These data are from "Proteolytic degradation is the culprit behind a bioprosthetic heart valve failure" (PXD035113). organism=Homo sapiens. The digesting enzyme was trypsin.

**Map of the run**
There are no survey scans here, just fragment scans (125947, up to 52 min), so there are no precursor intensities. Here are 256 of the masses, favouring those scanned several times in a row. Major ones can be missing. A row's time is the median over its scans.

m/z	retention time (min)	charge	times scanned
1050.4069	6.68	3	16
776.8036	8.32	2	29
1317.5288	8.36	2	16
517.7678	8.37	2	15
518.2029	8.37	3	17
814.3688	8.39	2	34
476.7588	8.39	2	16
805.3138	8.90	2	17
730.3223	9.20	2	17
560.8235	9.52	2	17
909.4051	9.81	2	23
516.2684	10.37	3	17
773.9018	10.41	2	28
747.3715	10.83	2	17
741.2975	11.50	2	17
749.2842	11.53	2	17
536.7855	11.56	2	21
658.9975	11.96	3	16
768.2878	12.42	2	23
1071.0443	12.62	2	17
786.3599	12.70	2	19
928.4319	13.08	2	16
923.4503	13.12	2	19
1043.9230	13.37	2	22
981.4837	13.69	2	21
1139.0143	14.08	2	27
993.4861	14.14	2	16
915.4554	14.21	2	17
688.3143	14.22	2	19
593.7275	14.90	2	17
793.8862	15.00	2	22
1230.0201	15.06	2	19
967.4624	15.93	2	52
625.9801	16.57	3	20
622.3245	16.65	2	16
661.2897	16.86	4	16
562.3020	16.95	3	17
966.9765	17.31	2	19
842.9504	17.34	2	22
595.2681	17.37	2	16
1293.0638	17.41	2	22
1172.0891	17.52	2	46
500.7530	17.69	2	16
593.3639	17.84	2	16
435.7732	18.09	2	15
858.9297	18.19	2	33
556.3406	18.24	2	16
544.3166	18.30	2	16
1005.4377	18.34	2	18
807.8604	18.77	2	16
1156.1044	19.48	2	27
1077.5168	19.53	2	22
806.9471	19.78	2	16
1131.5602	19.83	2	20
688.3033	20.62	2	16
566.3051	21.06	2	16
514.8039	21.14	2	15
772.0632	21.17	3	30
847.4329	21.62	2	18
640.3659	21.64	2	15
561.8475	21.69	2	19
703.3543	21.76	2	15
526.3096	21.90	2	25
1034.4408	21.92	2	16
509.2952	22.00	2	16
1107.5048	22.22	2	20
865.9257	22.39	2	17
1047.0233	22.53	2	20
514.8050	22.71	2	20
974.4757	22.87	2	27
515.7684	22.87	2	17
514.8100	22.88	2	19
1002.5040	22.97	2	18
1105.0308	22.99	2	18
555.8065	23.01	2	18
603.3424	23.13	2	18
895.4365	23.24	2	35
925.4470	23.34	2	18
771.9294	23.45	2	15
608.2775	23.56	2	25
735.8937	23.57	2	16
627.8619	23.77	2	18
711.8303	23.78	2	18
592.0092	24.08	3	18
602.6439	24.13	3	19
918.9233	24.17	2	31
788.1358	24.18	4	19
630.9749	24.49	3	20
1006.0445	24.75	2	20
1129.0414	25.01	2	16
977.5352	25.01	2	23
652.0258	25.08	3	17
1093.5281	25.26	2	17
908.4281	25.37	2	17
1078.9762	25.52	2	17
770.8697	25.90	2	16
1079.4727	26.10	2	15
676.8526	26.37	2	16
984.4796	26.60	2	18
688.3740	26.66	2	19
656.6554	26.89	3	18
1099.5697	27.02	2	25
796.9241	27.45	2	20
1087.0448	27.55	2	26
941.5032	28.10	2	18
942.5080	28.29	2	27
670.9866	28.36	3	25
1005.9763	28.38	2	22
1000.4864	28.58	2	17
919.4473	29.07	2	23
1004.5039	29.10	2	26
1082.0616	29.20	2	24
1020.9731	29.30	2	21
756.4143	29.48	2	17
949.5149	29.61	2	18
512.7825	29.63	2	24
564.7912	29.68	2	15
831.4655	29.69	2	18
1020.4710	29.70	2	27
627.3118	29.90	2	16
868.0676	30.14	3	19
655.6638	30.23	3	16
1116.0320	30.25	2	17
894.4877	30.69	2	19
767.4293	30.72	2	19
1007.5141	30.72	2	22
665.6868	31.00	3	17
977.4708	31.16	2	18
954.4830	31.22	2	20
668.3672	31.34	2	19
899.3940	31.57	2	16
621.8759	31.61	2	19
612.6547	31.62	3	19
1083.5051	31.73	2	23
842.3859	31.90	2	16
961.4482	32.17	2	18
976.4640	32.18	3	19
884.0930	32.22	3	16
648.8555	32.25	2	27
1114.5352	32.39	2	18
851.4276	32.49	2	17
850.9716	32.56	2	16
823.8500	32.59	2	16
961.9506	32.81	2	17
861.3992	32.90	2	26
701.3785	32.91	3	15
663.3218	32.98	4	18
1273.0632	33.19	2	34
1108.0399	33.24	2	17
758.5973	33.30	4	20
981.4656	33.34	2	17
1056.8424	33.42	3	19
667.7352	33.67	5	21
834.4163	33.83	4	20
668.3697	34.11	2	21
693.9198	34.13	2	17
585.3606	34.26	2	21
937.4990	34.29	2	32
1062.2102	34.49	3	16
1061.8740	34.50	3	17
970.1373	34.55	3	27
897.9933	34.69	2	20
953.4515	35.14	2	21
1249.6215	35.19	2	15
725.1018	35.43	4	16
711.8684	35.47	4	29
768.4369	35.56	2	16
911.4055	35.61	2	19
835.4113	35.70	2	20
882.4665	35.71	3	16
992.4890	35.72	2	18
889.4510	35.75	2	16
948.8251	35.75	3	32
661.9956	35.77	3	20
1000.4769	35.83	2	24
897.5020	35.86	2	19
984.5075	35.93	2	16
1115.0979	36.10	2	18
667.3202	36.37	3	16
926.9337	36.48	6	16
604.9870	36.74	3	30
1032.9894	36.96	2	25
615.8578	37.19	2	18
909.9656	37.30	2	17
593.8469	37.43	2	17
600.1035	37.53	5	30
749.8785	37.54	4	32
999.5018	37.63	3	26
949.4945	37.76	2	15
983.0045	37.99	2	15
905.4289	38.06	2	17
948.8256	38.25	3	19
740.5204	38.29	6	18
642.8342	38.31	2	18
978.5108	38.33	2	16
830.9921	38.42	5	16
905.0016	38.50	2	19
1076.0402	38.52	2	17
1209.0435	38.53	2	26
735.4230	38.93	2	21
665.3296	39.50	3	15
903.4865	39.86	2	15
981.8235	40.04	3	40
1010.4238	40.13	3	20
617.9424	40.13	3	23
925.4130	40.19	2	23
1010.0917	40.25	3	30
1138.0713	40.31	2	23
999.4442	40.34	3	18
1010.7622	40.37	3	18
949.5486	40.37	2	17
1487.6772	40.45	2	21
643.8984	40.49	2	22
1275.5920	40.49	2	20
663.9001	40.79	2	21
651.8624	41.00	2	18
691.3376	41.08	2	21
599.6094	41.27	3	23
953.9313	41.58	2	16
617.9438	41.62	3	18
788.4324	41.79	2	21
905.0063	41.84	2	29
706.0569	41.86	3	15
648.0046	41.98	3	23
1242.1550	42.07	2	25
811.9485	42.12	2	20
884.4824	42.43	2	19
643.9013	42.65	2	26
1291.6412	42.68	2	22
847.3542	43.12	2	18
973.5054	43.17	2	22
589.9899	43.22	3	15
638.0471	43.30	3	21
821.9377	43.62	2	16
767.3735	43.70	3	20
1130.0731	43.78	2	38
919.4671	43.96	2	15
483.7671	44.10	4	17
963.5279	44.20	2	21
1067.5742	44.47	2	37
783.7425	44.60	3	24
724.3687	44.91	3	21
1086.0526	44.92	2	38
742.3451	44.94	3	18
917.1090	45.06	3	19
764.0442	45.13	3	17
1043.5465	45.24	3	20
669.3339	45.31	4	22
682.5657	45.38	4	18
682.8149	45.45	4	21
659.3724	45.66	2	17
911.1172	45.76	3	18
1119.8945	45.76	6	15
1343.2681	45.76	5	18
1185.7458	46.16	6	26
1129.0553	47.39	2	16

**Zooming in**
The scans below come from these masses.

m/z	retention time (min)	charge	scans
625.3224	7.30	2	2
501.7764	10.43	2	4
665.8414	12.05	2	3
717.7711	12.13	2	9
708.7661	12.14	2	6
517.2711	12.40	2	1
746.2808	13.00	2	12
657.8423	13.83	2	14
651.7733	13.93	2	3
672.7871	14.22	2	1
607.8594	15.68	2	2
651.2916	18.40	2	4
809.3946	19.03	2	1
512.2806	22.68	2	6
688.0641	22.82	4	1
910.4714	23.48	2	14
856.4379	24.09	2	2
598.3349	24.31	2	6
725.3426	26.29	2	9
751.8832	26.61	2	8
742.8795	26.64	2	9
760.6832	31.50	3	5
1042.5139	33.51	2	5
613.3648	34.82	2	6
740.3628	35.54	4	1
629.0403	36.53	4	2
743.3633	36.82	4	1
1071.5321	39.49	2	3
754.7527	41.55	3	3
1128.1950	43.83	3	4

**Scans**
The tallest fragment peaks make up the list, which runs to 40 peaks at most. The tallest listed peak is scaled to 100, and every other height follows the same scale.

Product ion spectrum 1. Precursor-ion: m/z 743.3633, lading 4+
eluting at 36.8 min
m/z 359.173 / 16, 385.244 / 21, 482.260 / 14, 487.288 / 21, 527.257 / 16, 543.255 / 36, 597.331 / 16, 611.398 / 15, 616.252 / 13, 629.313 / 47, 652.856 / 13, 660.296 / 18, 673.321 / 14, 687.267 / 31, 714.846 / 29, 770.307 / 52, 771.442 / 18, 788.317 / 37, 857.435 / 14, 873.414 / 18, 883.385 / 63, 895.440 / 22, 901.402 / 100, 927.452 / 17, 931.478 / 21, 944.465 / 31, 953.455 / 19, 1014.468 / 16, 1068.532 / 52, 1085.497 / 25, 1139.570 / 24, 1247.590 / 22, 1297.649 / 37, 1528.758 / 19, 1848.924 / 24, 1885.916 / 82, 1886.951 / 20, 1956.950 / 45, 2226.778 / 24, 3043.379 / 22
Marked peaks: y7 at 771.44, y8 +C[+57.0215] at 931.48, y9 +H at 1068.53, y10 +A at 1139.57, y12 +SA at 1297.65, y13^2 +M at 714.85, y17 at 1885.92, y17^3 at 629.31, y18 +A at 1956.95, b7 at 687.27, b8 +T at 788.32, b9 +L at 901.40, b10 +I at 1014.47, b11^2 +A at 543.26, b8-H2O at 770.31, b9-H2O at 883.39, int(PNF) at 359.17
Shortlist:
#1 GGHFC[+57.0215]GATLIAPNFVMSAAHC[+57.0215]VANVNVR	very likely, 90%

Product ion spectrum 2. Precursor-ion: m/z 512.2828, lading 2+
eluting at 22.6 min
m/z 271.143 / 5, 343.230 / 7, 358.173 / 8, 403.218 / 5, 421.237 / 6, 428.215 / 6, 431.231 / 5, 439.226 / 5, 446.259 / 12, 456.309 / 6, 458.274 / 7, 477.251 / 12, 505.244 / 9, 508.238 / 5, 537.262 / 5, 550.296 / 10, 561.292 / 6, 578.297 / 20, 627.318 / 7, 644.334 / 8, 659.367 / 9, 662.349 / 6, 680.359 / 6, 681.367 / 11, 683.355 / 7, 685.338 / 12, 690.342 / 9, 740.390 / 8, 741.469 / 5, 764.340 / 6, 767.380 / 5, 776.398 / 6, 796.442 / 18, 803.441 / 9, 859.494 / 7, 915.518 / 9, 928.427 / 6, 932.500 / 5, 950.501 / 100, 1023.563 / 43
Marked peaks: no ion series assigned
Shortlist: unknown

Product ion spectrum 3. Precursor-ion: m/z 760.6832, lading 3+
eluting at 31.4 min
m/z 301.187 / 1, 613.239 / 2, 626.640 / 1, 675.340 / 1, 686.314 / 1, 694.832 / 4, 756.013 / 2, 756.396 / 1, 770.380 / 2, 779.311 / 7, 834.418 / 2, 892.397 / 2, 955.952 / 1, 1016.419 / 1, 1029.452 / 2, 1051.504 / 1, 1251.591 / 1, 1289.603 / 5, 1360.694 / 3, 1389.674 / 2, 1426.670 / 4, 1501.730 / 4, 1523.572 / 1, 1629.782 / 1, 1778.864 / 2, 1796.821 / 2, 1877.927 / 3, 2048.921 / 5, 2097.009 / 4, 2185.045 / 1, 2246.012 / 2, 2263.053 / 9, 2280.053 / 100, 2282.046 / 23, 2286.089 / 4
Marked peaks: y7 at 779.31, y8 +I at 892.40, y9 +H at 1029.45, y11 +FL at 1289.60, y12 +H at 1426.67, y13^2 +L at 770.38, y14^2 +Q at 834.42, b5 at 613.24, b10 at 1251.59, b11^2 +H at 694.83, b12 +I at 1501.73, b17 at 2048.92, y15-NH3 at 1778.86, y18-H2O^2 at 1051.50, b11-NH3^2 at 686.31, precursor at 2280.05
Shortlist:
#1 C[+57.0215]LN[-17.0265]NQQLHFLHIGSC[+57.0215]QDGR	long shot, 25%
#2 C[+57.0215]LNN[-17.0265]QQLHFLHIGSC[+57.0215]QDGR	long shot, 25%
#3 C[+57.0215]LNNQ[-17.0265]QLHFLHIGSC[+57.0215]QDGR	long shot, 20%

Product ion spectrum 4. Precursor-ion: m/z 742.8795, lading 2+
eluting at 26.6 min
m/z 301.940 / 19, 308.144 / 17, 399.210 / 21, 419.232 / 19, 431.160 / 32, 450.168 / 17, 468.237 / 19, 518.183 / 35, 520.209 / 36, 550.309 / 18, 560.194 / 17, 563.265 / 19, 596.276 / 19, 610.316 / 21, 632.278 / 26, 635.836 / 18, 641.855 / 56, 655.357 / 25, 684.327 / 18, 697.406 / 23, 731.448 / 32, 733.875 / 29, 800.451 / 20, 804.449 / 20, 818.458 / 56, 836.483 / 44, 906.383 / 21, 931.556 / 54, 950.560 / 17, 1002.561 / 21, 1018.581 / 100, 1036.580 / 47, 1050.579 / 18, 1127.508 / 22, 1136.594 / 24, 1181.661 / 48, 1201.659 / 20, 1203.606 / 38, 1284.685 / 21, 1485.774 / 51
Marked peaks: no ion series assigned
Shortlist: not identified

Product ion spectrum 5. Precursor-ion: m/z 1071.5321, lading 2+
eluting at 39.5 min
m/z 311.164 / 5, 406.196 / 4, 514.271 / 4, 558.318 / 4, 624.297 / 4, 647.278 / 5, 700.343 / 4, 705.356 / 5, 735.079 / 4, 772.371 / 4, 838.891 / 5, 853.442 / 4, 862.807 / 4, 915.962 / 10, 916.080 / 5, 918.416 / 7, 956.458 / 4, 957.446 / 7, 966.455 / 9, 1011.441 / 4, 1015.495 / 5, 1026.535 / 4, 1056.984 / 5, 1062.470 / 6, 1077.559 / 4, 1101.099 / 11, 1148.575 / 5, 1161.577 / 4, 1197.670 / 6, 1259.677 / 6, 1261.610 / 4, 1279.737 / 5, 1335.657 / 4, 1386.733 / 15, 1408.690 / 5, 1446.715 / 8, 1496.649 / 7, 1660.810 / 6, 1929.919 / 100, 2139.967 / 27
Marked peaks: y4 at 406.20, y6 +FF at 700.34, y10 at 1161.58, y17 at 1929.92, y9-H2O at 1015.50, y17-H2O^2 at 956.46
Shortlist:
#1 LVPATC[+57.0215]EPIQSVFFFSGDK	long shot, 30%

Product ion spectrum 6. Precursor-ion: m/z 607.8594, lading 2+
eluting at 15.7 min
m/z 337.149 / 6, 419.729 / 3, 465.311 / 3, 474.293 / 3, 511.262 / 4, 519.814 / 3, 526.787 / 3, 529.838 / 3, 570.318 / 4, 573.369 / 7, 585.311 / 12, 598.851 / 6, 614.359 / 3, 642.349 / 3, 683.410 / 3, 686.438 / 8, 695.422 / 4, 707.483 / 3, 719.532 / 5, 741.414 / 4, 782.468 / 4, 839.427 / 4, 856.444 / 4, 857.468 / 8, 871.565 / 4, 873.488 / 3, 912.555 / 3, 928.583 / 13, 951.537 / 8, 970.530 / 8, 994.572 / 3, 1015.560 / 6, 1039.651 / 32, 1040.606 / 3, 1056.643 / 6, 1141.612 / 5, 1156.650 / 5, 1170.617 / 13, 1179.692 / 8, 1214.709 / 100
Marked peaks: y4 at 474.29, y5 +V at 573.37, y6 +I at 686.44, y7 +K[+57.0215] at 871.57, y8 +G at 928.58, y9 +Q at 1056.64, b6 at 642.35, b7 +V at 741.41, b8 +D at 856.44, y9-H2O^2 at 519.81, b5-H2O at 511.26, b8-NH3 at 839.43, b8-H2O^2 at 419.73, b9-H2O at 951.54, a6 at 614.36, precursor-H2O^2 at 598.85, precursor at 1214.71
Shortlist:
#1 GTQGK[+57.0215]IVDLVK	very likely, 90%

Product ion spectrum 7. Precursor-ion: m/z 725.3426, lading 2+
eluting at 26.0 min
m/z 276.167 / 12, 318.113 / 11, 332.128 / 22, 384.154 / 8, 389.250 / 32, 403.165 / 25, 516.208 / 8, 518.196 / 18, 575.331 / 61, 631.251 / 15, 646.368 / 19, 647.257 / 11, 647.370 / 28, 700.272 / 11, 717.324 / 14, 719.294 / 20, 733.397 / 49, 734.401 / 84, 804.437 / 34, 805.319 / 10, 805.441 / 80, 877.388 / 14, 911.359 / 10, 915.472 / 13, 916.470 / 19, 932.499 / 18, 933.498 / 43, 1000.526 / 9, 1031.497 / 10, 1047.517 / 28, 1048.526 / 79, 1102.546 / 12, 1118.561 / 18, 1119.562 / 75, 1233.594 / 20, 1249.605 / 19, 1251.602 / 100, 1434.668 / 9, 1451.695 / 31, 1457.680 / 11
Marked peaks: y2 +TR at 276.17, y3 +L at 389.25, y4 +W at 575.33, y5 +A at 646.37, y6 +S at 733.40, y7 +A at 804.44, y8 +Q at 932.50, y9 +D at 1047.52, y10 +A at 1118.56, y11 +M at 1249.61, b3 +AEM at 332.13, b4 +A at 403.17, b5 +D at 518.20, y8-NH3 at 915.47, int(MAD) at 318.11
Shortlist:
#1 AEMADQASAWLTR	near certain, 99%

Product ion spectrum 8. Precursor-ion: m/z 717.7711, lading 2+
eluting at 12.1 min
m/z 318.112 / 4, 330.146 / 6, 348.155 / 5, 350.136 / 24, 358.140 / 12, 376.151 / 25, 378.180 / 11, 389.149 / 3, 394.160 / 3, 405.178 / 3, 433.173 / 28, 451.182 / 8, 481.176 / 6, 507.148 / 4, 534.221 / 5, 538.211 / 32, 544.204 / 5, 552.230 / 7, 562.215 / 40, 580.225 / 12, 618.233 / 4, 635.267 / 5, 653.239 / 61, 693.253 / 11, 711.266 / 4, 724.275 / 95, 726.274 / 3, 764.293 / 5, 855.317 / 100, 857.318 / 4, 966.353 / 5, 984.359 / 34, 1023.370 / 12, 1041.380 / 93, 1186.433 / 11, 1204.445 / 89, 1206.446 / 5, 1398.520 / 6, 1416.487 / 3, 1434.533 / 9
Marked peaks: y3 +C[+57.0215]AK at 378.18, y4 +C[+57.0215] at 538.21, y5 +D at 653.24, y6 +A at 724.28, y7 +M at 855.32, y8 +E at 984.36, y9 +G at 1041.38, y10 +Y at 1204.45, b3 +ETY at 394.16, b4 +G at 451.18, b5 +E at 580.23, b6 +M at 711.27, y8-H2O at 966.35, y9-H2O at 1023.37, y10-H2O at 1186.43, b3-H2O at 376.15, b4-H2O at 433.17, b5-H2O at 562.22, b6-H2O at 693.25, b7-H2O at 764.29, a5 at 552.23, precursor at 1434.53, int(GEM) at 318.11, int(YGE) at 350.14, int(GEMA) at 389.15, int(YGEM) at 481.18
Shortlist:
#1 ETYGEMADC[+57.0215]C[+57.0215]AK	near certain, 99%

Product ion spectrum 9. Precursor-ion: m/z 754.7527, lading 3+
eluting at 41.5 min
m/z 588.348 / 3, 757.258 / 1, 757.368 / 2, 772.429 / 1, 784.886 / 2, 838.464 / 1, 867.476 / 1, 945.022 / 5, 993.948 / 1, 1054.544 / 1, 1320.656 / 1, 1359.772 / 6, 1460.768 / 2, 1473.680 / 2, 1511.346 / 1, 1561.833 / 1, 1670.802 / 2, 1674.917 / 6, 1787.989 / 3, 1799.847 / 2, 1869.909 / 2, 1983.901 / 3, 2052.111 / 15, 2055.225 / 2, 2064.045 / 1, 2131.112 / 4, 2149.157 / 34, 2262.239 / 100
Marked peaks: y12 at 1460.77, y13 +T at 1561.83, y14 +I at 1674.92, y15 +I at 1787.99, y16^2 +T at 945.02, y17 +Y at 2052.11, y18 +P at 2149.16, b5 at 588.35, y18-H2O at 2131.11, precursor at 2262.24
Shortlist:
#1 LPYTIITTPPLKDFSLWEK	very likely, 90%

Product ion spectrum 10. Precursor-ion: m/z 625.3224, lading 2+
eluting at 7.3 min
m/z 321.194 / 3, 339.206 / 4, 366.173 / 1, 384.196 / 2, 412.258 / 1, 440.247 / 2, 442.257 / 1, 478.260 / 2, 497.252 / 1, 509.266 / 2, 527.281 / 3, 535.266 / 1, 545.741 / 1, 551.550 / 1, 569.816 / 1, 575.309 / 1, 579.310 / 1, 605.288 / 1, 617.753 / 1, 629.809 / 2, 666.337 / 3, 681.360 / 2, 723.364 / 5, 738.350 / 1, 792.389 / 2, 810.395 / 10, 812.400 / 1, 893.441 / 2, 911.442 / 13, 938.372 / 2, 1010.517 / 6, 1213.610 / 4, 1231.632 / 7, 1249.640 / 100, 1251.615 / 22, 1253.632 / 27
Marked peaks: y4 at 478.26, y5 +T at 579.31, y6 +S at 666.34, y7 +G at 723.36, y8 +S at 810.40, y9 +T at 911.44, y10 +V at 1010.52, y11^2 +K at 569.82, b3 +[-18.0106]-EKV at 339.21, b4 +T at 440.25, b5 +S at 527.28, y8-H2O at 792.39, y9-H2O at 893.44, y10-NH3^2 at 497.25, b3-H2O at 321.19, b5-H2O at 509.27, a4 at 412.26, precursor at 1249.64
Shortlist:
#1 [-18.0106]-EKVTSGSTTTTR	very likely, 85%

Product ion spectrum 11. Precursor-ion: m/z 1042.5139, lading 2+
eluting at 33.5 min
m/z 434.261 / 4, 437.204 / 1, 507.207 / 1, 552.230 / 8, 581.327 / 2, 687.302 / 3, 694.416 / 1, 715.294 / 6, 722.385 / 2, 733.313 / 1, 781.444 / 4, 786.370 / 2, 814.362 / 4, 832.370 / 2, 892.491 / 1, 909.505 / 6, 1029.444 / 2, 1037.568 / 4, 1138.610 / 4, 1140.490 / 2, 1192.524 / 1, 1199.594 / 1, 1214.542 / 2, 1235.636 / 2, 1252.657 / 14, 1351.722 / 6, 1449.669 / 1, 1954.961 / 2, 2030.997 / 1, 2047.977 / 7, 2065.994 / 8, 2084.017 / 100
Marked peaks: y4 at 434.26, y5 +F at 581.33, y6 +L at 694.42, y7 +S at 781.44, y9 +GA at 909.51, y10 +Q at 1037.57, y11 +T at 1138.61, y12 +N at 1252.66, y13 +V at 1351.72, y18 at 1954.96, b6 at 733.31, b7 +V at 832.37, y9-NH3 at 892.49, y12-NH3 at 1235.64, b4-H2O at 437.20, b5-H2O at 552.23, b6-H2O at 715.29, b7-H2O at 814.36, b9-H2O at 1029.44, b11-H2O at 1214.54, precursor at 2084.02, int(LDDY) at 507.21
Shortlist:
#1 EPLDDYVNTQGASLFSVTK	near certain, 99%

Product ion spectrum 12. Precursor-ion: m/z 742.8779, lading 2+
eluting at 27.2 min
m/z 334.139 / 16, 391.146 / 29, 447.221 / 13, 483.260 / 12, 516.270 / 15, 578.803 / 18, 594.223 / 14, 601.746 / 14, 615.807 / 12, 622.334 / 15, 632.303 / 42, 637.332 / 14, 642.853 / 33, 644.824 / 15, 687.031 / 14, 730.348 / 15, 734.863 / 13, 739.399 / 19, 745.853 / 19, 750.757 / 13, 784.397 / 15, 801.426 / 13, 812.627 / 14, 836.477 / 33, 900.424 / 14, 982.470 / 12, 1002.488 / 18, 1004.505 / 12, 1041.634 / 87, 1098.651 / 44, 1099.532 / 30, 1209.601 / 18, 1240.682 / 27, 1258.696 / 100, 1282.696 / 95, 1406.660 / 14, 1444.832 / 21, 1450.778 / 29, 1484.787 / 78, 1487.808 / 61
Marked peaks: no ion series assigned
Shortlist: unassigned

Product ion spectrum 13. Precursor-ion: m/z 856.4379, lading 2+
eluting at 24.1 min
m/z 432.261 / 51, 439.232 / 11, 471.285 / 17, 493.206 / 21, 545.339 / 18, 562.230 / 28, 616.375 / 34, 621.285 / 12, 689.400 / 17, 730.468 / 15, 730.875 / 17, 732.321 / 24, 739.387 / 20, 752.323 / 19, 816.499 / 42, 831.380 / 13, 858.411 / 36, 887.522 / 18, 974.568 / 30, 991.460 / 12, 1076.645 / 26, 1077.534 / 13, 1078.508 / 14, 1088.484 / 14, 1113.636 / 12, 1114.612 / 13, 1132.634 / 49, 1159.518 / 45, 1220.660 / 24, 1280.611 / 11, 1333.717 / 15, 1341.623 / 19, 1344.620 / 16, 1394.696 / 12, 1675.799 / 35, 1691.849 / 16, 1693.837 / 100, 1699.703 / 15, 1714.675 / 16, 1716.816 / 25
Marked peaks: y8 at 887.52, y10 +NM at 1132.63, y12 +NS at 1333.72, b4 at 493.21, b12 at 1394.70, b5-H2O at 562.23
Shortlist:
#1 [+26.0157]-QHSNSNMVIMLIGNK	long shot, 30%

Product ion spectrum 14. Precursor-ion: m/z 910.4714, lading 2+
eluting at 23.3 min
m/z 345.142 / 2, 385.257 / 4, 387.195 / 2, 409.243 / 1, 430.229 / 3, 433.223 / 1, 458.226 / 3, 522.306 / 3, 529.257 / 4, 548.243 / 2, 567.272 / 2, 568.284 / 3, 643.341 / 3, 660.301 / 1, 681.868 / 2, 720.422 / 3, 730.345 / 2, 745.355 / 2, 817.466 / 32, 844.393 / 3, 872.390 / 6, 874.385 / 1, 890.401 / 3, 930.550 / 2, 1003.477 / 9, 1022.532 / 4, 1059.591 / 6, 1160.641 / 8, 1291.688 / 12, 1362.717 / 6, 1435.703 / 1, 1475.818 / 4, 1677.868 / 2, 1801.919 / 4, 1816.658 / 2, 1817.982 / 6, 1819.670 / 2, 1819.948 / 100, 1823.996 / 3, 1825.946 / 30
Marked peaks: y3 +PIR at 385.26, y4 +H at 522.31, y6 +PT at 720.42, y7 +P at 817.47, y8 +L at 930.55, y9 +E at 1059.59, y10 +T at 1160.64, y11 +M at 1291.69, y12 +A at 1362.72, y12^2 at 681.87, y13 +I at 1475.82, y15 +SD at 1677.87, b4 at 345.14, b5 +I at 458.23, b6 +A at 529.26, b7 +M at 660.30, b9 +TE at 890.40, b10 +L at 1003.48, b14 at 1435.70, b9-H2O at 872.39, a5 at 430.23, precursor at 1819.95, int(LPPT) at 409.24, int(PPTH) at 433.22
Shortlist:
#1 AASDIAMTELPPTHPIR	near certain, 99%

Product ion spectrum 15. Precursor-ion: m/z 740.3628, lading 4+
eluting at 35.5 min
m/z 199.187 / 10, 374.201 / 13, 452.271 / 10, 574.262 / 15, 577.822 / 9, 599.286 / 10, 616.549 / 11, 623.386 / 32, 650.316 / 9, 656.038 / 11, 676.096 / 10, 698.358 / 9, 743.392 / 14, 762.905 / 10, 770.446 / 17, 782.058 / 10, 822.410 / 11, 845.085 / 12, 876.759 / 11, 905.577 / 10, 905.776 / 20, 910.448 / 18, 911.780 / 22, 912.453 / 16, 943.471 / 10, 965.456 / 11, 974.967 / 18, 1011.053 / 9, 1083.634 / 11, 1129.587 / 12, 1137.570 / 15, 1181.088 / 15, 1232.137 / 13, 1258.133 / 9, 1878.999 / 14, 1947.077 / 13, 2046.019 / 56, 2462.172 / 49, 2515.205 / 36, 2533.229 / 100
Marked peaks: no ion series assigned
Shortlist: unknown

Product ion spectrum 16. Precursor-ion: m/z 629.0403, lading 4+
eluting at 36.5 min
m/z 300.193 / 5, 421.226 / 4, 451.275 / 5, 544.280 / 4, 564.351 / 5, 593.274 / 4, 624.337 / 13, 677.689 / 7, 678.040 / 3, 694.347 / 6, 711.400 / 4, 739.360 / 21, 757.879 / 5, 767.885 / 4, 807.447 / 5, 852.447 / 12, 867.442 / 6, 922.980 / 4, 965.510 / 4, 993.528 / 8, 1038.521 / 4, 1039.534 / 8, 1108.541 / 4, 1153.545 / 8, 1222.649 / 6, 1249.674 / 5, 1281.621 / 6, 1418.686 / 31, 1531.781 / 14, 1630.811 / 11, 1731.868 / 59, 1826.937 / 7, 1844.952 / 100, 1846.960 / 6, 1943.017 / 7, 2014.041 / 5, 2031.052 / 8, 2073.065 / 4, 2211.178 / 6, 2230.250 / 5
Marked peaks: y6 at 624.34, y7 +D at 739.36, y15 at 1418.69
Shortlist:
#1 M[+15.9949]AEQHGAPEQAAAGKSHGDLGGSYK	toss-up, 60%

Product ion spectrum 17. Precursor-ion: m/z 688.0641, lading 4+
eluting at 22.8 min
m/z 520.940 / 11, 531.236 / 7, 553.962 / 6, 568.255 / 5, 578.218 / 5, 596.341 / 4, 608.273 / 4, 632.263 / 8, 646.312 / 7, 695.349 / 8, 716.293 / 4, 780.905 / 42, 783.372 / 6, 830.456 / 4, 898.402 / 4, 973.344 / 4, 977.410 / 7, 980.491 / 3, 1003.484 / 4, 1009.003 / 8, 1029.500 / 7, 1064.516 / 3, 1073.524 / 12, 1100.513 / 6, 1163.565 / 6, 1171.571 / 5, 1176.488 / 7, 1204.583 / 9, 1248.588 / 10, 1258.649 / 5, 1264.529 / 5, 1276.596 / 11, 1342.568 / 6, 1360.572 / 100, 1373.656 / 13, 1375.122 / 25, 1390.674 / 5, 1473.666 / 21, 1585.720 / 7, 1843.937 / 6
Marked peaks: y6 at 646.31, y7 +H at 783.37, y8 +D at 898.40, y9^2 +Y at 531.24, y10 +D at 1176.49, y11^2 +S at 632.26, y12 +P at 1360.57, y13 +L at 1473.67, b8 at 977.41, b10 +WI at 1276.60, b11^2 +L at 695.35, y12-H2O at 1342.57, b6-H2O at 716.29, a10 at 1248.59, precursor^2 at 1375.12
Shortlist:
#1 MDKEETKDWILPSDYDHAEAEAR	very likely, 90%

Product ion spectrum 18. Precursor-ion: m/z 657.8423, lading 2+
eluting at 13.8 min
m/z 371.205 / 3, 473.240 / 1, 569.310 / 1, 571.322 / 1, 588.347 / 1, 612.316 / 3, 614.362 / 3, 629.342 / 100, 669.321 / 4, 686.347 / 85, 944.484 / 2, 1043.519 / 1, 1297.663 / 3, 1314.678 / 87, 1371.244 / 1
Marked peaks: y5 at 629.34, y8 +TVD at 944.48, b3 +RVD at 371.21, b5 +TV at 571.32, b6 +D at 686.35, b9 +PPY at 1043.52, y5-NH3 at 612.32, b6-NH3 at 669.32, precursor at 1314.68
Shortlist:
#1 RVDTVDPPYPR	very likely, 90%

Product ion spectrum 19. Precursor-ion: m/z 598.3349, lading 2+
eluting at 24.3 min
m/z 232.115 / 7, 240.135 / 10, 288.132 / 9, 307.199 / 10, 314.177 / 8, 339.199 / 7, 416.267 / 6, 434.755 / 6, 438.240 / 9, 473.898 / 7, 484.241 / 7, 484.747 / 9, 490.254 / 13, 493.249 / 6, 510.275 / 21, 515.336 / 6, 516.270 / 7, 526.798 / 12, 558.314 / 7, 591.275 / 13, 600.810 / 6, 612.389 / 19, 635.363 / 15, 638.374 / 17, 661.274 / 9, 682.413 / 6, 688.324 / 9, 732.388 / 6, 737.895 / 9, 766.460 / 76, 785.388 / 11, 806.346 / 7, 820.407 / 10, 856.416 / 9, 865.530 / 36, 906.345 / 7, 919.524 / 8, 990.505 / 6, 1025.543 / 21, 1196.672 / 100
Marked peaks: y3 +QLR at 416.27, y4 +V at 515.34, y5 +P at 612.39, y7 +AT[-18.0106] at 766.46, y8 +V at 865.53, y9 +C[+57.0215] at 1025.54
Shortlist:
#1 GLC[+57.0215]VAT[-18.0106]PVQLR	very likely, 90%

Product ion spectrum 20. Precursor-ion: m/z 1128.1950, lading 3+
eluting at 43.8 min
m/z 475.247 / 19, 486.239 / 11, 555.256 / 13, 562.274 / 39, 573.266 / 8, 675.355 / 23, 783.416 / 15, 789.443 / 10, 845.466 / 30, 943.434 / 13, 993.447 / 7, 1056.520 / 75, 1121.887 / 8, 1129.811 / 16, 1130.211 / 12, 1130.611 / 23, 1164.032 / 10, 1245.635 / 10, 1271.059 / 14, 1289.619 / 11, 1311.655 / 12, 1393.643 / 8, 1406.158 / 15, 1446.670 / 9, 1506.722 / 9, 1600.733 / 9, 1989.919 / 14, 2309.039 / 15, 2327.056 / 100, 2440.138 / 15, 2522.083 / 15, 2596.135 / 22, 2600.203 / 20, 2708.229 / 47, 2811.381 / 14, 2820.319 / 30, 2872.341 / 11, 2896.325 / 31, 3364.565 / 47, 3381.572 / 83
Marked peaks: y4 at 475.25, y5 +S at 562.27, y6 +I at 675.36, y8 +GL at 845.47, y11 +GDL at 1130.61, y12 +D at 1245.64, y22 at 2327.06, y22^2 at 1164.03, y23 +L at 2440.14, y24 +C[+57.0215] at 2600.20, b5 at 486.24, b6 +S at 573.27, b8 +PI at 783.42, b9 +C[+57.0215] at 943.43, b10 +L at 1056.52, b13 +PGT at 1311.66, b16 +SSD at 1600.73, b26 at 2708.23, y22-H2O at 2309.04, b6-H2O at 555.26
Shortlist:
#1 MGPTVSPIC[+57.0215]LPGTSSDYNLM[+15.9949]DGDLGLISGWGR	very likely, 90%

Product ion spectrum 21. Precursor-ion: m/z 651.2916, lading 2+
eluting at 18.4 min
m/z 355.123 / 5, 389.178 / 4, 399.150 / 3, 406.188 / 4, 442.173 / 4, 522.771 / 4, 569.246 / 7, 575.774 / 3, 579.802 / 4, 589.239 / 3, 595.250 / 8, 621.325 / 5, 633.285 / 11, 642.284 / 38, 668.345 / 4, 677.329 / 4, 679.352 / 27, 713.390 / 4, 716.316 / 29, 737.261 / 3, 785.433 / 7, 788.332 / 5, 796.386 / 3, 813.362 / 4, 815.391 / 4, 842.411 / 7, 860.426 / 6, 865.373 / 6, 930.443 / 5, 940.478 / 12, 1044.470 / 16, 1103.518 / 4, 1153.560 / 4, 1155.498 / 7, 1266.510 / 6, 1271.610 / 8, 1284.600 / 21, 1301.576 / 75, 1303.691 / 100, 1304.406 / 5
Marked peaks: y6 at 679.35, y7 +Y at 842.41, y9 +DS at 1044.47, b7 at 737.26, b8 +K at 865.37, y10-NH3 at 1155.50, b3-H2O at 355.12, precursor-H2O^2 at 642.28, precursor at 1301.58
Shortlist:
#1 EQDSYGGKFDR	near certain, 99%

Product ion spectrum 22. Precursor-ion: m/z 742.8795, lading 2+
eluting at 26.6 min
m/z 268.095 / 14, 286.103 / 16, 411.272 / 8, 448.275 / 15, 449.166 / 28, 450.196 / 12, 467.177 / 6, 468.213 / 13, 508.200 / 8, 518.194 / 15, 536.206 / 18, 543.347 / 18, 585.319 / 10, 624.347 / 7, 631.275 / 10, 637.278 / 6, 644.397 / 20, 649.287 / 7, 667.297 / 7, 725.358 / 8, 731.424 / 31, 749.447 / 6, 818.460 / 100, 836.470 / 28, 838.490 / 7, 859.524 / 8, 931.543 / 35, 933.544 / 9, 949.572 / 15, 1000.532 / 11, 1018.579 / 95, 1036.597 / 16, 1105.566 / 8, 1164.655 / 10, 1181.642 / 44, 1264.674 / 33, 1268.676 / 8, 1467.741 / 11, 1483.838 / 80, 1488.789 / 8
Marked peaks: no ion series assigned
Shortlist: unidentified

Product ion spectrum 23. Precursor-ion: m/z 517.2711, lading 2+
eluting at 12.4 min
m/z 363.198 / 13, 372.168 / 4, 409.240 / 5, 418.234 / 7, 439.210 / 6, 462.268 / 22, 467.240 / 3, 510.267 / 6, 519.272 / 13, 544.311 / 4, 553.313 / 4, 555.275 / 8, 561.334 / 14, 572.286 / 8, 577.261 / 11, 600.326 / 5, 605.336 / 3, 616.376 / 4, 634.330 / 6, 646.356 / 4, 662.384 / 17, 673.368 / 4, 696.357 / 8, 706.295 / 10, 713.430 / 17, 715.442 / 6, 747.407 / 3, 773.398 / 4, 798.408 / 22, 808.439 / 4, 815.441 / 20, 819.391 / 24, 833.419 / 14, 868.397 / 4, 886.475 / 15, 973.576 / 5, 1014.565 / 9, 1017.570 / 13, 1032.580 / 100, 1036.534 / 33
Marked peaks: y3 +TSR at 363.20, y4 +V at 462.27, y5 +V at 561.33, y6 +T at 662.38, y7 +H[+15.9949] at 815.44, y8 +A at 886.48, b3 +FAH[+15.9949] at 372.17, b5 +TV at 572.29, y5-NH3 at 544.31, y7-NH3 at 798.41
Shortlist:
#1 FAH[+15.9949]TVVTSR	very likely, 90%

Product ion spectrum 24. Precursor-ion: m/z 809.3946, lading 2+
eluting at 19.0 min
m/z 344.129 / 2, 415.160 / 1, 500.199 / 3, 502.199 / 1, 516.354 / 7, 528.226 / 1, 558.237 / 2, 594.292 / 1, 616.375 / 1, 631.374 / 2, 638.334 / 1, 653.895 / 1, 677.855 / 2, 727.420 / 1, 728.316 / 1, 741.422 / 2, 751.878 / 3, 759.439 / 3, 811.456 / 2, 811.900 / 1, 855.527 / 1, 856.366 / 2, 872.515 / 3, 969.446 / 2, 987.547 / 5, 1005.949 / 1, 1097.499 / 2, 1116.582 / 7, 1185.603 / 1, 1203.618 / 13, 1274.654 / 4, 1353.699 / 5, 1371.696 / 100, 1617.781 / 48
Marked peaks: y4 at 516.35, y5 +D at 631.37, y6 +Q at 759.44, y7 +L at 872.52, y8 +D at 987.55, y9 +E at 1116.58, y10 +S at 1203.62, y11 +A at 1274.65, y12 +P at 1371.70, y13^2 +M at 751.88, b3 +DMP at 344.13, b4 +A at 415.16, b5 +S at 502.20, y6-H2O at 741.42, y10-H2O at 1185.60, y12-H2O at 1353.70, y12-NH3^2 at 677.86, precursor at 1617.78, int(PASED) at 500.20
Shortlist:
#1 DMPASEDLQDLQKK	near certain, 99%

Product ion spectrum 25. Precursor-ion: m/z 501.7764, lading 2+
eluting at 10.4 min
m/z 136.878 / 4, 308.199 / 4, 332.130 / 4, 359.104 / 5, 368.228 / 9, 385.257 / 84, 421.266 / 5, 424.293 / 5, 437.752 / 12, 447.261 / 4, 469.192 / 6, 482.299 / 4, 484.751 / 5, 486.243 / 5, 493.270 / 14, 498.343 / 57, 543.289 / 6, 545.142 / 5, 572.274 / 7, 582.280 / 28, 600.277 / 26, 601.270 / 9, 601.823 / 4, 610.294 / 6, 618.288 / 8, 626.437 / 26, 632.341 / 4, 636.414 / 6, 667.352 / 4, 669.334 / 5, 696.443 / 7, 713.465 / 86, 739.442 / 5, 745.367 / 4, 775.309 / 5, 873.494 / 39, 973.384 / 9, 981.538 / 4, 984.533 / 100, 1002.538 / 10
Marked peaks: y3 +PLR at 385.26, y4 +L at 498.34, y5 +K at 626.44, y6 +S at 713.47, y7 +C[+57.0215] at 873.49, b5 at 618.29, y3-NH3 at 368.23, y6-NH3 at 696.44, b3-H2O at 359.10, b5-H2O at 600.28, b5-NH3 at 601.27, precursor-NH3^2 at 493.27, precursor at 1002.54
Shortlist:
#1 EC[+57.0215]SKLPLR	very likely, 90%

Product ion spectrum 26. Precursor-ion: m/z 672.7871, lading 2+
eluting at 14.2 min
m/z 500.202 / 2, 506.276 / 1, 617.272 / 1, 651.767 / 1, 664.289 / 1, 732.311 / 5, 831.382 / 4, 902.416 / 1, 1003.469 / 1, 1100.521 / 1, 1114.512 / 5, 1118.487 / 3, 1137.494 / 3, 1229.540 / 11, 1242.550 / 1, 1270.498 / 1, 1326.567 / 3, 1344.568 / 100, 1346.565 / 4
Marked peaks: y4 at 506.28, y8 at 1114.51, y9 +D at 1229.54, precursor at 1344.57
Shortlist:
#1 DDRYC[+57.0215]ESIMR	very likely, 90%

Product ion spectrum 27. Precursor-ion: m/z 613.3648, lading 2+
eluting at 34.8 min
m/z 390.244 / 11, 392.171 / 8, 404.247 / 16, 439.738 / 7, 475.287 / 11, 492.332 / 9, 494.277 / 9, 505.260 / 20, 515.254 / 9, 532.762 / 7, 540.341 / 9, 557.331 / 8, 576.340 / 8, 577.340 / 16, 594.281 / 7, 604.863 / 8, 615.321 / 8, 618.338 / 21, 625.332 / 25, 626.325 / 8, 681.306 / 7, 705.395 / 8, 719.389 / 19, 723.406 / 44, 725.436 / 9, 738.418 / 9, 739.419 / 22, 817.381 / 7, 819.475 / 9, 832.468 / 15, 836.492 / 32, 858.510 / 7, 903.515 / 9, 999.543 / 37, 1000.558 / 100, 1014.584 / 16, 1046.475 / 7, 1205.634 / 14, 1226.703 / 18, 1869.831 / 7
Marked peaks: y4 at 404.25, y5 +A at 475.29, y6 +T at 576.34, y7 +F at 723.41, y8 +L at 836.49, y9 +Y at 999.54, b3 +LIY at 390.24, y7-H2O at 705.40, y8-NH3 at 819.48
Shortlist:
#1 LIYLFTAGLSK	near certain, 99%

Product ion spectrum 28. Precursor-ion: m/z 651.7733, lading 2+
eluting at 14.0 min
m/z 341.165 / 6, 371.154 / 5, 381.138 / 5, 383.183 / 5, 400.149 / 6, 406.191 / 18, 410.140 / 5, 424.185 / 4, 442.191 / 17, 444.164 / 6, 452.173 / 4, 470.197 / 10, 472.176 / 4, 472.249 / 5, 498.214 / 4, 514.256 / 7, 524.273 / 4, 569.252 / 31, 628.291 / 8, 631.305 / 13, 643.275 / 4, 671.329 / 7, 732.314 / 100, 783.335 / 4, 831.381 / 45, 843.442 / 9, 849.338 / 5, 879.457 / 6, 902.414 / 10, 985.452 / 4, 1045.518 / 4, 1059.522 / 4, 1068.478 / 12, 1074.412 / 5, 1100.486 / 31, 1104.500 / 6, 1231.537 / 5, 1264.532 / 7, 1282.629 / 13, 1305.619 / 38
Marked peaks: y3 +C[+57.0215]AR at 406.19, y4 +Y at 569.25, y5 +Y at 732.31, y6 +V at 831.38, y7 +A at 902.41, y8 +T[-18.0106] at 985.45, y9 +D at 1100.49, b5 at 472.18
Shortlist:
#1 SDDT[-18.0106]AVYYC[+57.0215]AR	likely, 80%
#2 SDD[-18.0106]TAVYYC[+57.0215]AR	long shot, 10%

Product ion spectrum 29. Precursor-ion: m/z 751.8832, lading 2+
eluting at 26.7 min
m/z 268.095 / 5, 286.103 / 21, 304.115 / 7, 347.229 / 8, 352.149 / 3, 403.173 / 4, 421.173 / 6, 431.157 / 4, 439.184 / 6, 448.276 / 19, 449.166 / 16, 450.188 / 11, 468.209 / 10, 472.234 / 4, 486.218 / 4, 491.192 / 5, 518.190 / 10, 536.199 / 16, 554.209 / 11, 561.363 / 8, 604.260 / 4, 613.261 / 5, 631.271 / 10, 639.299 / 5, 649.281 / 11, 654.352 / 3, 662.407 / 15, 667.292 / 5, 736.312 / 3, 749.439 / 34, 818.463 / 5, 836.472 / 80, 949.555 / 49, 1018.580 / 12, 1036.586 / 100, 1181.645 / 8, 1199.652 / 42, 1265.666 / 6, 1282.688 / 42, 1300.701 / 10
Marked peaks: y3 +LSK at 347.23, y4 +T at 448.28, y5 +L at 561.36, y6 +T at 662.41, y7 +S at 749.44, y8 +S at 836.47, y9 +L at 949.56, y10 +S at 1036.59, y11 +Y at 1199.65, y12 +T at 1300.70, b3 +DST at 304.12, b5 +YS at 554.21, b6 +L at 667.29, y8-H2O at 818.46, y10-H2O at 1018.58, y11-H2O at 1181.65, y12-H2O at 1282.69, b3-H2O at 286.10, b4-H2O at 449.17, b5-H2O at 536.20, b6-H2O at 649.28, b7-H2O at 736.31, a6 at 639.30, int(STY) at 352.15, int(STYS) at 439.18
Shortlist:
#1 DSTYSLSSTLTLSK	near certain, 99%

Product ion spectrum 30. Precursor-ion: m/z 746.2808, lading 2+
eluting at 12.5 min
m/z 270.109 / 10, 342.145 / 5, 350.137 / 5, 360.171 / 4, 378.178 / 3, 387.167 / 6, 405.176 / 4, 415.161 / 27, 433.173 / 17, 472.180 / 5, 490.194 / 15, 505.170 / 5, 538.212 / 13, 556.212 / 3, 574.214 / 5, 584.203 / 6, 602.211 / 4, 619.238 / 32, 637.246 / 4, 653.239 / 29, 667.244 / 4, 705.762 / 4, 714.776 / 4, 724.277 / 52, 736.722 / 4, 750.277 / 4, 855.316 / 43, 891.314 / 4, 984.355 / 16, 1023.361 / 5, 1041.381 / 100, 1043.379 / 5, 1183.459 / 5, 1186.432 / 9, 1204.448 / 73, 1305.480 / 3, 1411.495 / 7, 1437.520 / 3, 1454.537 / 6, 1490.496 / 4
Relative to scan 8, the neutral mass is about 57.02 Da heavier. Recurring here: scan 8's y3, y4, y5, y6, y7, y8, y9 and y10. Shifted by that mass: that scan's b5 to 637.25.
Marked peaks: y3 +C[+57.0215]AK at 378.18, y4 +C[+57.0215] at 538.21, y5 +D at 653.24, y6 +A at 724.28, y7 +M at 855.32, y8 +E at 984.36, y9 +G at 1041.38, y10 +Y at 1204.45, y11 +T at 1305.48, b5 at 637.25, y3-H2O at 360.17, y9-H2O at 1023.36, y10-H2O at 1186.43, b2-H2O at 270.11, b3-H2O at 433.17, b4-H2O at 490.19, b5-H2O at 619.24, b6-H2O at 750.28, int(YGE) at 350.14
Shortlist:
#1 [+57.0215]-ETYGEMADC[+57.0215]C[+57.0215]AK	toss-up, 60%
#2 E[+57.0215]TYGEMADC[+57.0215]C[+57.0215]AK	long shot, 25%

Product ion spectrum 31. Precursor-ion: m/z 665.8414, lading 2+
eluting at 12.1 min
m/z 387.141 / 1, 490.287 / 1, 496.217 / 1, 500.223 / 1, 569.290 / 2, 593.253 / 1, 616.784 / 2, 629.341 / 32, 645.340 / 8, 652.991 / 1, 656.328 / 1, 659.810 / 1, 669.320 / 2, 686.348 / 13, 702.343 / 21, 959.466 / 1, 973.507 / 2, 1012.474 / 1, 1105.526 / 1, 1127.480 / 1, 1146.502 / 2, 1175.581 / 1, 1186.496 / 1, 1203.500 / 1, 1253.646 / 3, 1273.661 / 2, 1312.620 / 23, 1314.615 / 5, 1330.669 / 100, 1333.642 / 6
Marked peaks: y5 at 645.34, b6 at 686.35, b6-NH3 at 669.32, precursor at 1330.67
Shortlist:
#1 RVDTVDPP[+15.9949]YPR	long shot, 10%
#2 RVDTVDP[+15.9949]PYPR	long shot, 10%
#3 RVDTVDPPYP[+15.9949]R	long shot, 10%

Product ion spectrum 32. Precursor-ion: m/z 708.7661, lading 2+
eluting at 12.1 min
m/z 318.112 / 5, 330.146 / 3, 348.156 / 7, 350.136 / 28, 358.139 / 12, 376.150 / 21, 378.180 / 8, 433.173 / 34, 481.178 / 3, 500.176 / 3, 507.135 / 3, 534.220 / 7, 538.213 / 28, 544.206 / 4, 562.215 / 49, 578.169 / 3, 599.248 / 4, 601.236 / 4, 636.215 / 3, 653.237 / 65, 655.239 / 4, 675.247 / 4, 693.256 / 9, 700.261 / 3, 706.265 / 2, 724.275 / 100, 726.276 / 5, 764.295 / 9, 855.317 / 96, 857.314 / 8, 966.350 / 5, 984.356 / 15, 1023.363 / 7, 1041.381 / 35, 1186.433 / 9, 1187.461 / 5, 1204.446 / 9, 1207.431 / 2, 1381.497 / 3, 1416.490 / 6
Against scan 8, this peptide measures about 18.01 Da lighter. Recurring here: that scan's y3, y4, y5, y6, y7, y8, y9 and y10. Moved by the same mass: that scan's b3 to 376.15, b4 to 433.17, b5 to 562.22, b6 to 693.26.
Marked peaks: y3 +C[+57.0215]AK at 378.18, y4 +C[+57.0215] at 538.21, y5 +D at 653.24, y6 +A at 724.28, y7 +M at 855.32, y8 +E at 984.36, y9 +G at 1041.38, y10 +Y at 1204.45, b3 +ET[-18.0106]Y at 376.15, b4 +G at 433.17, b5 +E at 562.22, b6 +M at 693.26, b7 +A at 764.30, y5-NH3 at 636.22, y6-H2O at 706.27, y8-H2O at 966.35, y9-H2O at 1023.36, y10-H2O at 1186.43, b3-H2O at 358.14, b5-H2O at 544.21, b6-H2O at 675.25, a3 at 348.16, a5 at 534.22, precursor-NH3^2 at 700.26, int(GEM) at 318.11, int(YGE) at 350.14, int(YGEM) at 481.18, int(ADC[+57.0215]C[+57.0215]) at 507.14
Shortlist:
#1 ET[-18.0106]YGEMADC[+57.0215]C[+57.0215]AK	toss-up, 55%
#2 E[-18.0106]TYGEMADC[+57.0215]C[+57.0215]AK	long shot, 35%

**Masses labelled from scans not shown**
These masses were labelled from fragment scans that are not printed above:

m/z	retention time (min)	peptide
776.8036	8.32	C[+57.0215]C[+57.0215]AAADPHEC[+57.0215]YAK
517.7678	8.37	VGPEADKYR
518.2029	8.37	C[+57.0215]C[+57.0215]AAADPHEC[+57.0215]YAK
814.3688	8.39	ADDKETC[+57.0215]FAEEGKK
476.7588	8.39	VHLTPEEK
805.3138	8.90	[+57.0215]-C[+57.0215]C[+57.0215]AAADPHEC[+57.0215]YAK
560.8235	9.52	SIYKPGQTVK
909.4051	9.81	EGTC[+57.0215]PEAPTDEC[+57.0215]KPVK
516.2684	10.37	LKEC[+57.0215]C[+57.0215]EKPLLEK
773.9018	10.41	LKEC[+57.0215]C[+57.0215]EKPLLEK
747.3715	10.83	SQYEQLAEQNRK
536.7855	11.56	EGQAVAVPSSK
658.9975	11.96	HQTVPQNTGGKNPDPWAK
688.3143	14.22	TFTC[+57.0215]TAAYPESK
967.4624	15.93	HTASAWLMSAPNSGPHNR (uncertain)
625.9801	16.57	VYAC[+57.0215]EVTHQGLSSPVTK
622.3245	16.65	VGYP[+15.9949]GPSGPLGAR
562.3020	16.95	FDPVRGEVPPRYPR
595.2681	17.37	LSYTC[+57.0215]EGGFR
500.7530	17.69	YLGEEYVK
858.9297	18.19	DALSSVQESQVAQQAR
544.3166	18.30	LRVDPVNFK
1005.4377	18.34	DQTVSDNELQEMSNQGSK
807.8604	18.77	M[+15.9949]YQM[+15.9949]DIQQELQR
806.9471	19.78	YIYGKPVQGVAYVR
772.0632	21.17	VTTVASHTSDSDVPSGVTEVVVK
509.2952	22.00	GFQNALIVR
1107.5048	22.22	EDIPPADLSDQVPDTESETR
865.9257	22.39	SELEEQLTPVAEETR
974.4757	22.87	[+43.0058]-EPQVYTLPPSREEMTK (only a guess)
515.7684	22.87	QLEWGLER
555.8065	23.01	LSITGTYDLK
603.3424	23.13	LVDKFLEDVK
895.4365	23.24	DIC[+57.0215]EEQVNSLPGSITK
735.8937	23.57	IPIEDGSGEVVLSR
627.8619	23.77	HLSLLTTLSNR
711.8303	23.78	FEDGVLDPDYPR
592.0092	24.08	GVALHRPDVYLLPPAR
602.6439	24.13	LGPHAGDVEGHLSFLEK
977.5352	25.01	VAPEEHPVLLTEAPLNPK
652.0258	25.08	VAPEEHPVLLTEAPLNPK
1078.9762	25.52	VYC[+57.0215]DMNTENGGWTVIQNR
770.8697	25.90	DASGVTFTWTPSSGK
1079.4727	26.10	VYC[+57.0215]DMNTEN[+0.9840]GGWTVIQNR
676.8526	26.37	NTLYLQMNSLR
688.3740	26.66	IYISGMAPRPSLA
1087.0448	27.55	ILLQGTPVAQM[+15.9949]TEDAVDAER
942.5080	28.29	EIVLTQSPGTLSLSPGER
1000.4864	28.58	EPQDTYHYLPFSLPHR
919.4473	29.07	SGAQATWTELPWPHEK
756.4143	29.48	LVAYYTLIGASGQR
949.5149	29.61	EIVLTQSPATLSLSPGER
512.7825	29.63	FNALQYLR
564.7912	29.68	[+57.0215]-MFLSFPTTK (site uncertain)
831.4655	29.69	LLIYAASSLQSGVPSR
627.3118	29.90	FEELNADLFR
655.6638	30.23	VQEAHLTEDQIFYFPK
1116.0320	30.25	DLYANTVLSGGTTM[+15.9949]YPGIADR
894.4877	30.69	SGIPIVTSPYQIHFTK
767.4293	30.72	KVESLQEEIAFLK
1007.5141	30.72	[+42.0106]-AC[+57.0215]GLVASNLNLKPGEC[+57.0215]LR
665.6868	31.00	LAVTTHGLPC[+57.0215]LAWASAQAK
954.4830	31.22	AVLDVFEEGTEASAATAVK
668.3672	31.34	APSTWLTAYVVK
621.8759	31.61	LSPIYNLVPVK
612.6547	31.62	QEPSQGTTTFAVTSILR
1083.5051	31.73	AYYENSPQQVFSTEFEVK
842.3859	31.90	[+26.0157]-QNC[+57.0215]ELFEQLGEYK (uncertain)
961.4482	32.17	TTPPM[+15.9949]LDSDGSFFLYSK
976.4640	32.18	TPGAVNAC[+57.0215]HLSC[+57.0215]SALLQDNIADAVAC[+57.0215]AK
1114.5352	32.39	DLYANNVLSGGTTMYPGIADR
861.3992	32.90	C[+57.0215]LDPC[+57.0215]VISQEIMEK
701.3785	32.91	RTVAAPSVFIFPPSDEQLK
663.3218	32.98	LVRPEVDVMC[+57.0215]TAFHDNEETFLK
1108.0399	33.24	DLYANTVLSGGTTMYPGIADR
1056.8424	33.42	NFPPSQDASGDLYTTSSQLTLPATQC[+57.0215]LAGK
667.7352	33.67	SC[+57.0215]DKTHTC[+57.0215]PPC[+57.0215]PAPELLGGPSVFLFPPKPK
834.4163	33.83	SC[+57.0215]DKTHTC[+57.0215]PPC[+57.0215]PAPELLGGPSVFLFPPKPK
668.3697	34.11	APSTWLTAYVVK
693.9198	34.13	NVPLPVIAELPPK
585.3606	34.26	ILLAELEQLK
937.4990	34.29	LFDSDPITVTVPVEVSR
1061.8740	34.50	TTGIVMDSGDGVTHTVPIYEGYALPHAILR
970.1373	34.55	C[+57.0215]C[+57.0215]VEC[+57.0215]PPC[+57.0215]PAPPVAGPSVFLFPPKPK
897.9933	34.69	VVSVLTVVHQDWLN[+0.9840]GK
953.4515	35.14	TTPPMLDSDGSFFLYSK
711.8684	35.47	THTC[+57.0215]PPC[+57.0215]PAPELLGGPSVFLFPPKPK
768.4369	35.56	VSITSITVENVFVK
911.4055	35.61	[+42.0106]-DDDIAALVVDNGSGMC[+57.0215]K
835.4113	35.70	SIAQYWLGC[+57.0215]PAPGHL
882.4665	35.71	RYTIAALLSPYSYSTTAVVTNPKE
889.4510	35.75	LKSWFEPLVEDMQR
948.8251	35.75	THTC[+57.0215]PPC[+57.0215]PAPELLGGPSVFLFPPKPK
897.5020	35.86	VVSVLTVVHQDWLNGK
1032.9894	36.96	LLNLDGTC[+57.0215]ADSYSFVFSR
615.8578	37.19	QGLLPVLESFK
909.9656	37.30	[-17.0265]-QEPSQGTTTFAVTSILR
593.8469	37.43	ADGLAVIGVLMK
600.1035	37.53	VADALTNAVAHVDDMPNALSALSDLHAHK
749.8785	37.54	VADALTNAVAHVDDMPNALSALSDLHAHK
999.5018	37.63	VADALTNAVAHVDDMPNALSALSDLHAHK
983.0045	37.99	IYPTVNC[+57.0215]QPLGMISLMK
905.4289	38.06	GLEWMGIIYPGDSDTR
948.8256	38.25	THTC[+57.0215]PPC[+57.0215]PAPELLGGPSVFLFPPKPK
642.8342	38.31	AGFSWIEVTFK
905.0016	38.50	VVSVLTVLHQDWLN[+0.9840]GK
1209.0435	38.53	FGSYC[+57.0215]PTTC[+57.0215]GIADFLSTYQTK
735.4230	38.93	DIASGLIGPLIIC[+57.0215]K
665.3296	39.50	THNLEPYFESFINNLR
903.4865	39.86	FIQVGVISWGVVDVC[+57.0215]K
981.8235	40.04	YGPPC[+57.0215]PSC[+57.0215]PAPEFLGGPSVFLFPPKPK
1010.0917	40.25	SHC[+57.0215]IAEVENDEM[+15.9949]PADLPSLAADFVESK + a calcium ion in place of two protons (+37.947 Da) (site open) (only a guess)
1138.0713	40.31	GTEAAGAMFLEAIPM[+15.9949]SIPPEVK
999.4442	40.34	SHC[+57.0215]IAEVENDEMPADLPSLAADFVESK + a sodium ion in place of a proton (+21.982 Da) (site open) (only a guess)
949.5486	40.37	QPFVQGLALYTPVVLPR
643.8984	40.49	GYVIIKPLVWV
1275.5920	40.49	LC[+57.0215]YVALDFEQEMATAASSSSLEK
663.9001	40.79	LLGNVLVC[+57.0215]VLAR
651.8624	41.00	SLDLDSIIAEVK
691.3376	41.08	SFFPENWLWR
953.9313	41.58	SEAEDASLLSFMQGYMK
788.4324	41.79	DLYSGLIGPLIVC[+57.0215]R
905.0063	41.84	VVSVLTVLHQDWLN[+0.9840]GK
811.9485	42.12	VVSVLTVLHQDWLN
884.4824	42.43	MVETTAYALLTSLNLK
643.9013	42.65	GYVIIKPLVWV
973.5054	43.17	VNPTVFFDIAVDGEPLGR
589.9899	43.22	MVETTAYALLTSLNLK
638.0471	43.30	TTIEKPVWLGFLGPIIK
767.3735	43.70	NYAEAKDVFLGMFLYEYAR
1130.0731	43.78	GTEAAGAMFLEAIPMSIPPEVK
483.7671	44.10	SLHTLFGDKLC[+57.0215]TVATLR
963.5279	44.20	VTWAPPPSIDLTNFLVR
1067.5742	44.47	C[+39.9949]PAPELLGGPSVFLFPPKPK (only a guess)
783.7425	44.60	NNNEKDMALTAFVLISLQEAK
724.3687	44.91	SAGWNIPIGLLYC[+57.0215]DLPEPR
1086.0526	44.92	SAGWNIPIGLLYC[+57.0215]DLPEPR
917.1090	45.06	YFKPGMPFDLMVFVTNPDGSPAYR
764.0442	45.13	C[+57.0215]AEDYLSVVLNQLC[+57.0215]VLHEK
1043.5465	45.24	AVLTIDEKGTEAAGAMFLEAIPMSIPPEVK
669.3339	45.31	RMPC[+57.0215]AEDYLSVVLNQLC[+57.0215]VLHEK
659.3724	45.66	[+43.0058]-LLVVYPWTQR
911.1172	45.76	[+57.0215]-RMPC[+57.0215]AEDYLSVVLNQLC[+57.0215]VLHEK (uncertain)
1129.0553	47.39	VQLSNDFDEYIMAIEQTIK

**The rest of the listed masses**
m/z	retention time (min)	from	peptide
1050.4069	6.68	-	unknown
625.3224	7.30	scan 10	[-18.0106]-EKVTSGSTTTTR
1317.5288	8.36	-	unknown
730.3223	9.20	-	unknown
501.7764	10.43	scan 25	EC[+57.0215]SKLPLR
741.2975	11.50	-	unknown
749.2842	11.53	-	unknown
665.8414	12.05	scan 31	RVDTVDPP[+15.9949]YPR (only a guess)
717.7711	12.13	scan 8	ETYGEMADC[+57.0215]C[+57.0215]AK
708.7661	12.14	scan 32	ET[-18.0106]YGEMADC[+57.0215]C[+57.0215]AK (site uncertain)
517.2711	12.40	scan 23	FAH[+15.9949]TVVTSR
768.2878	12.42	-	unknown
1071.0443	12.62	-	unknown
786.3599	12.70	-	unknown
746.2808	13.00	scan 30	[+57.0215]-ETYGEMADC[+57.0215]C[+57.0215]AK (site uncertain)
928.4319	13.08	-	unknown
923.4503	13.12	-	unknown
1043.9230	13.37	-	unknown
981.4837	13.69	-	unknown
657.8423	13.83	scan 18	RVDTVDPPYPR
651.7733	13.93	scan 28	SDDT[-18.0106]AVYYC[+57.0215]AR (site uncertain)
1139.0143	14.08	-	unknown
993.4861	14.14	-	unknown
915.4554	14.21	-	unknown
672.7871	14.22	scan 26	DDRYC[+57.0215]ESIMR
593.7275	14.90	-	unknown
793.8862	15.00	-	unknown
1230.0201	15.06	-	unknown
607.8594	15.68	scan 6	GTQGK[+57.0215]IVDLVK
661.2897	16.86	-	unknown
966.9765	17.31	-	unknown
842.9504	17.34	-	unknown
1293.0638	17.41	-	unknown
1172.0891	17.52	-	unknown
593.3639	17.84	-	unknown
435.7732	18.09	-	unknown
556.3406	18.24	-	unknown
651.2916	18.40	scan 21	EQDSYGGKFDR
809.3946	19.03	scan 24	DMPASEDLQDLQKK
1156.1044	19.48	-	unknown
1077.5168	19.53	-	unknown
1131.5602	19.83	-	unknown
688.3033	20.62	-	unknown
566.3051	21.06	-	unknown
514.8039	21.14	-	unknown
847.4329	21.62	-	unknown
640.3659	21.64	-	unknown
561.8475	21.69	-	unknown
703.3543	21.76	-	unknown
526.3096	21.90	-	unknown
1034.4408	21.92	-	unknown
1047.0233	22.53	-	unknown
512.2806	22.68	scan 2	unknown
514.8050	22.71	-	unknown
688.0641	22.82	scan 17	MDKEETKDWILPSDYDHAEAEAR
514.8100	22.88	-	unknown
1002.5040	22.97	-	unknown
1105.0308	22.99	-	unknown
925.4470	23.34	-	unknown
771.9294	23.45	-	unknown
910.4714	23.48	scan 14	AASDIAMTELPPTHPIR
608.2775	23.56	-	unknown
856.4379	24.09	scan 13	[+26.0157]-QHSNSNMVIMLIGNK (only a guess)
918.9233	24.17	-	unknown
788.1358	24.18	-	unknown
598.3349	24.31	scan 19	GLC[+57.0215]VAT[-18.0106]PVQLR
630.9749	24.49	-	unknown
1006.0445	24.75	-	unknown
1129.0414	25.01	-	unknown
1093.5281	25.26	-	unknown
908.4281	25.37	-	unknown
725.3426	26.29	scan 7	AEMADQASAWLTR
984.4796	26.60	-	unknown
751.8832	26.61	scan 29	DSTYSLSSTLTLSK
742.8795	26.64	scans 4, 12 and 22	unknown
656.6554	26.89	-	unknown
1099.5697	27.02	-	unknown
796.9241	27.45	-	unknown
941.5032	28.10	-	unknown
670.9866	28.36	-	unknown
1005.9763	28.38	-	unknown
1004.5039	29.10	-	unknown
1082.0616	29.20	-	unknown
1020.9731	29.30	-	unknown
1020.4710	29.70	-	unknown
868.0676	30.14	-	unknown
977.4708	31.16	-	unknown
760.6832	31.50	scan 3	C[+57.0215]LN[-17.0265]NQQLHFLHIGSC[+57.0215]QDGR (only a guess)
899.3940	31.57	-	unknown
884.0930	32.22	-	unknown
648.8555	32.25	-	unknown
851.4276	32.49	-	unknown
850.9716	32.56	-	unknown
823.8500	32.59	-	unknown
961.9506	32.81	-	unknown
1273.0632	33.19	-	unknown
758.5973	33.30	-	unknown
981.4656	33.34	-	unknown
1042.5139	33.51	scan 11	EPLDDYVNTQGASLFSVTK
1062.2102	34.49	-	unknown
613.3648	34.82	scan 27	LIYLFTAGLSK
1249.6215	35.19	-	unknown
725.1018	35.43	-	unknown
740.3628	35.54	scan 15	unknown
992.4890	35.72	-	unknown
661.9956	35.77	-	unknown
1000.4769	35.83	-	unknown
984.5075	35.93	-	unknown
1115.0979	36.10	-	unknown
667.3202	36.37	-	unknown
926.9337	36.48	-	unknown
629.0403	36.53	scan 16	M[+15.9949]AEQHGAPEQAAAGKSHGDLGGSYK (uncertain)
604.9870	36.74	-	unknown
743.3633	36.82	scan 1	GGHFC[+57.0215]GATLIAPNFVMSAAHC[+57.0215]VANVNVR
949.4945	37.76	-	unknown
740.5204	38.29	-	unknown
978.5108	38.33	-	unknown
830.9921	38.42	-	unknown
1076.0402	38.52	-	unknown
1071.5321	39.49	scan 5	LVPATC[+57.0215]EPIQSVFFFSGDK (only a guess)
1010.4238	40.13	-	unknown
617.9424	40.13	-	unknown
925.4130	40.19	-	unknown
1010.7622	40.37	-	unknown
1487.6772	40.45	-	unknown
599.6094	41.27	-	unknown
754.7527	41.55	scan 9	LPYTIITTPPLKDFSLWEK
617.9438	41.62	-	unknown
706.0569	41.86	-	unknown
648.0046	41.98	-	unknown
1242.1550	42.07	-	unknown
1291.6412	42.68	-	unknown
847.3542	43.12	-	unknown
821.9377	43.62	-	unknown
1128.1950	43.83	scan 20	MGPTVSPIC[+57.0215]LPGTSSDYNLM[+15.9949]DGDLGLISGWGR
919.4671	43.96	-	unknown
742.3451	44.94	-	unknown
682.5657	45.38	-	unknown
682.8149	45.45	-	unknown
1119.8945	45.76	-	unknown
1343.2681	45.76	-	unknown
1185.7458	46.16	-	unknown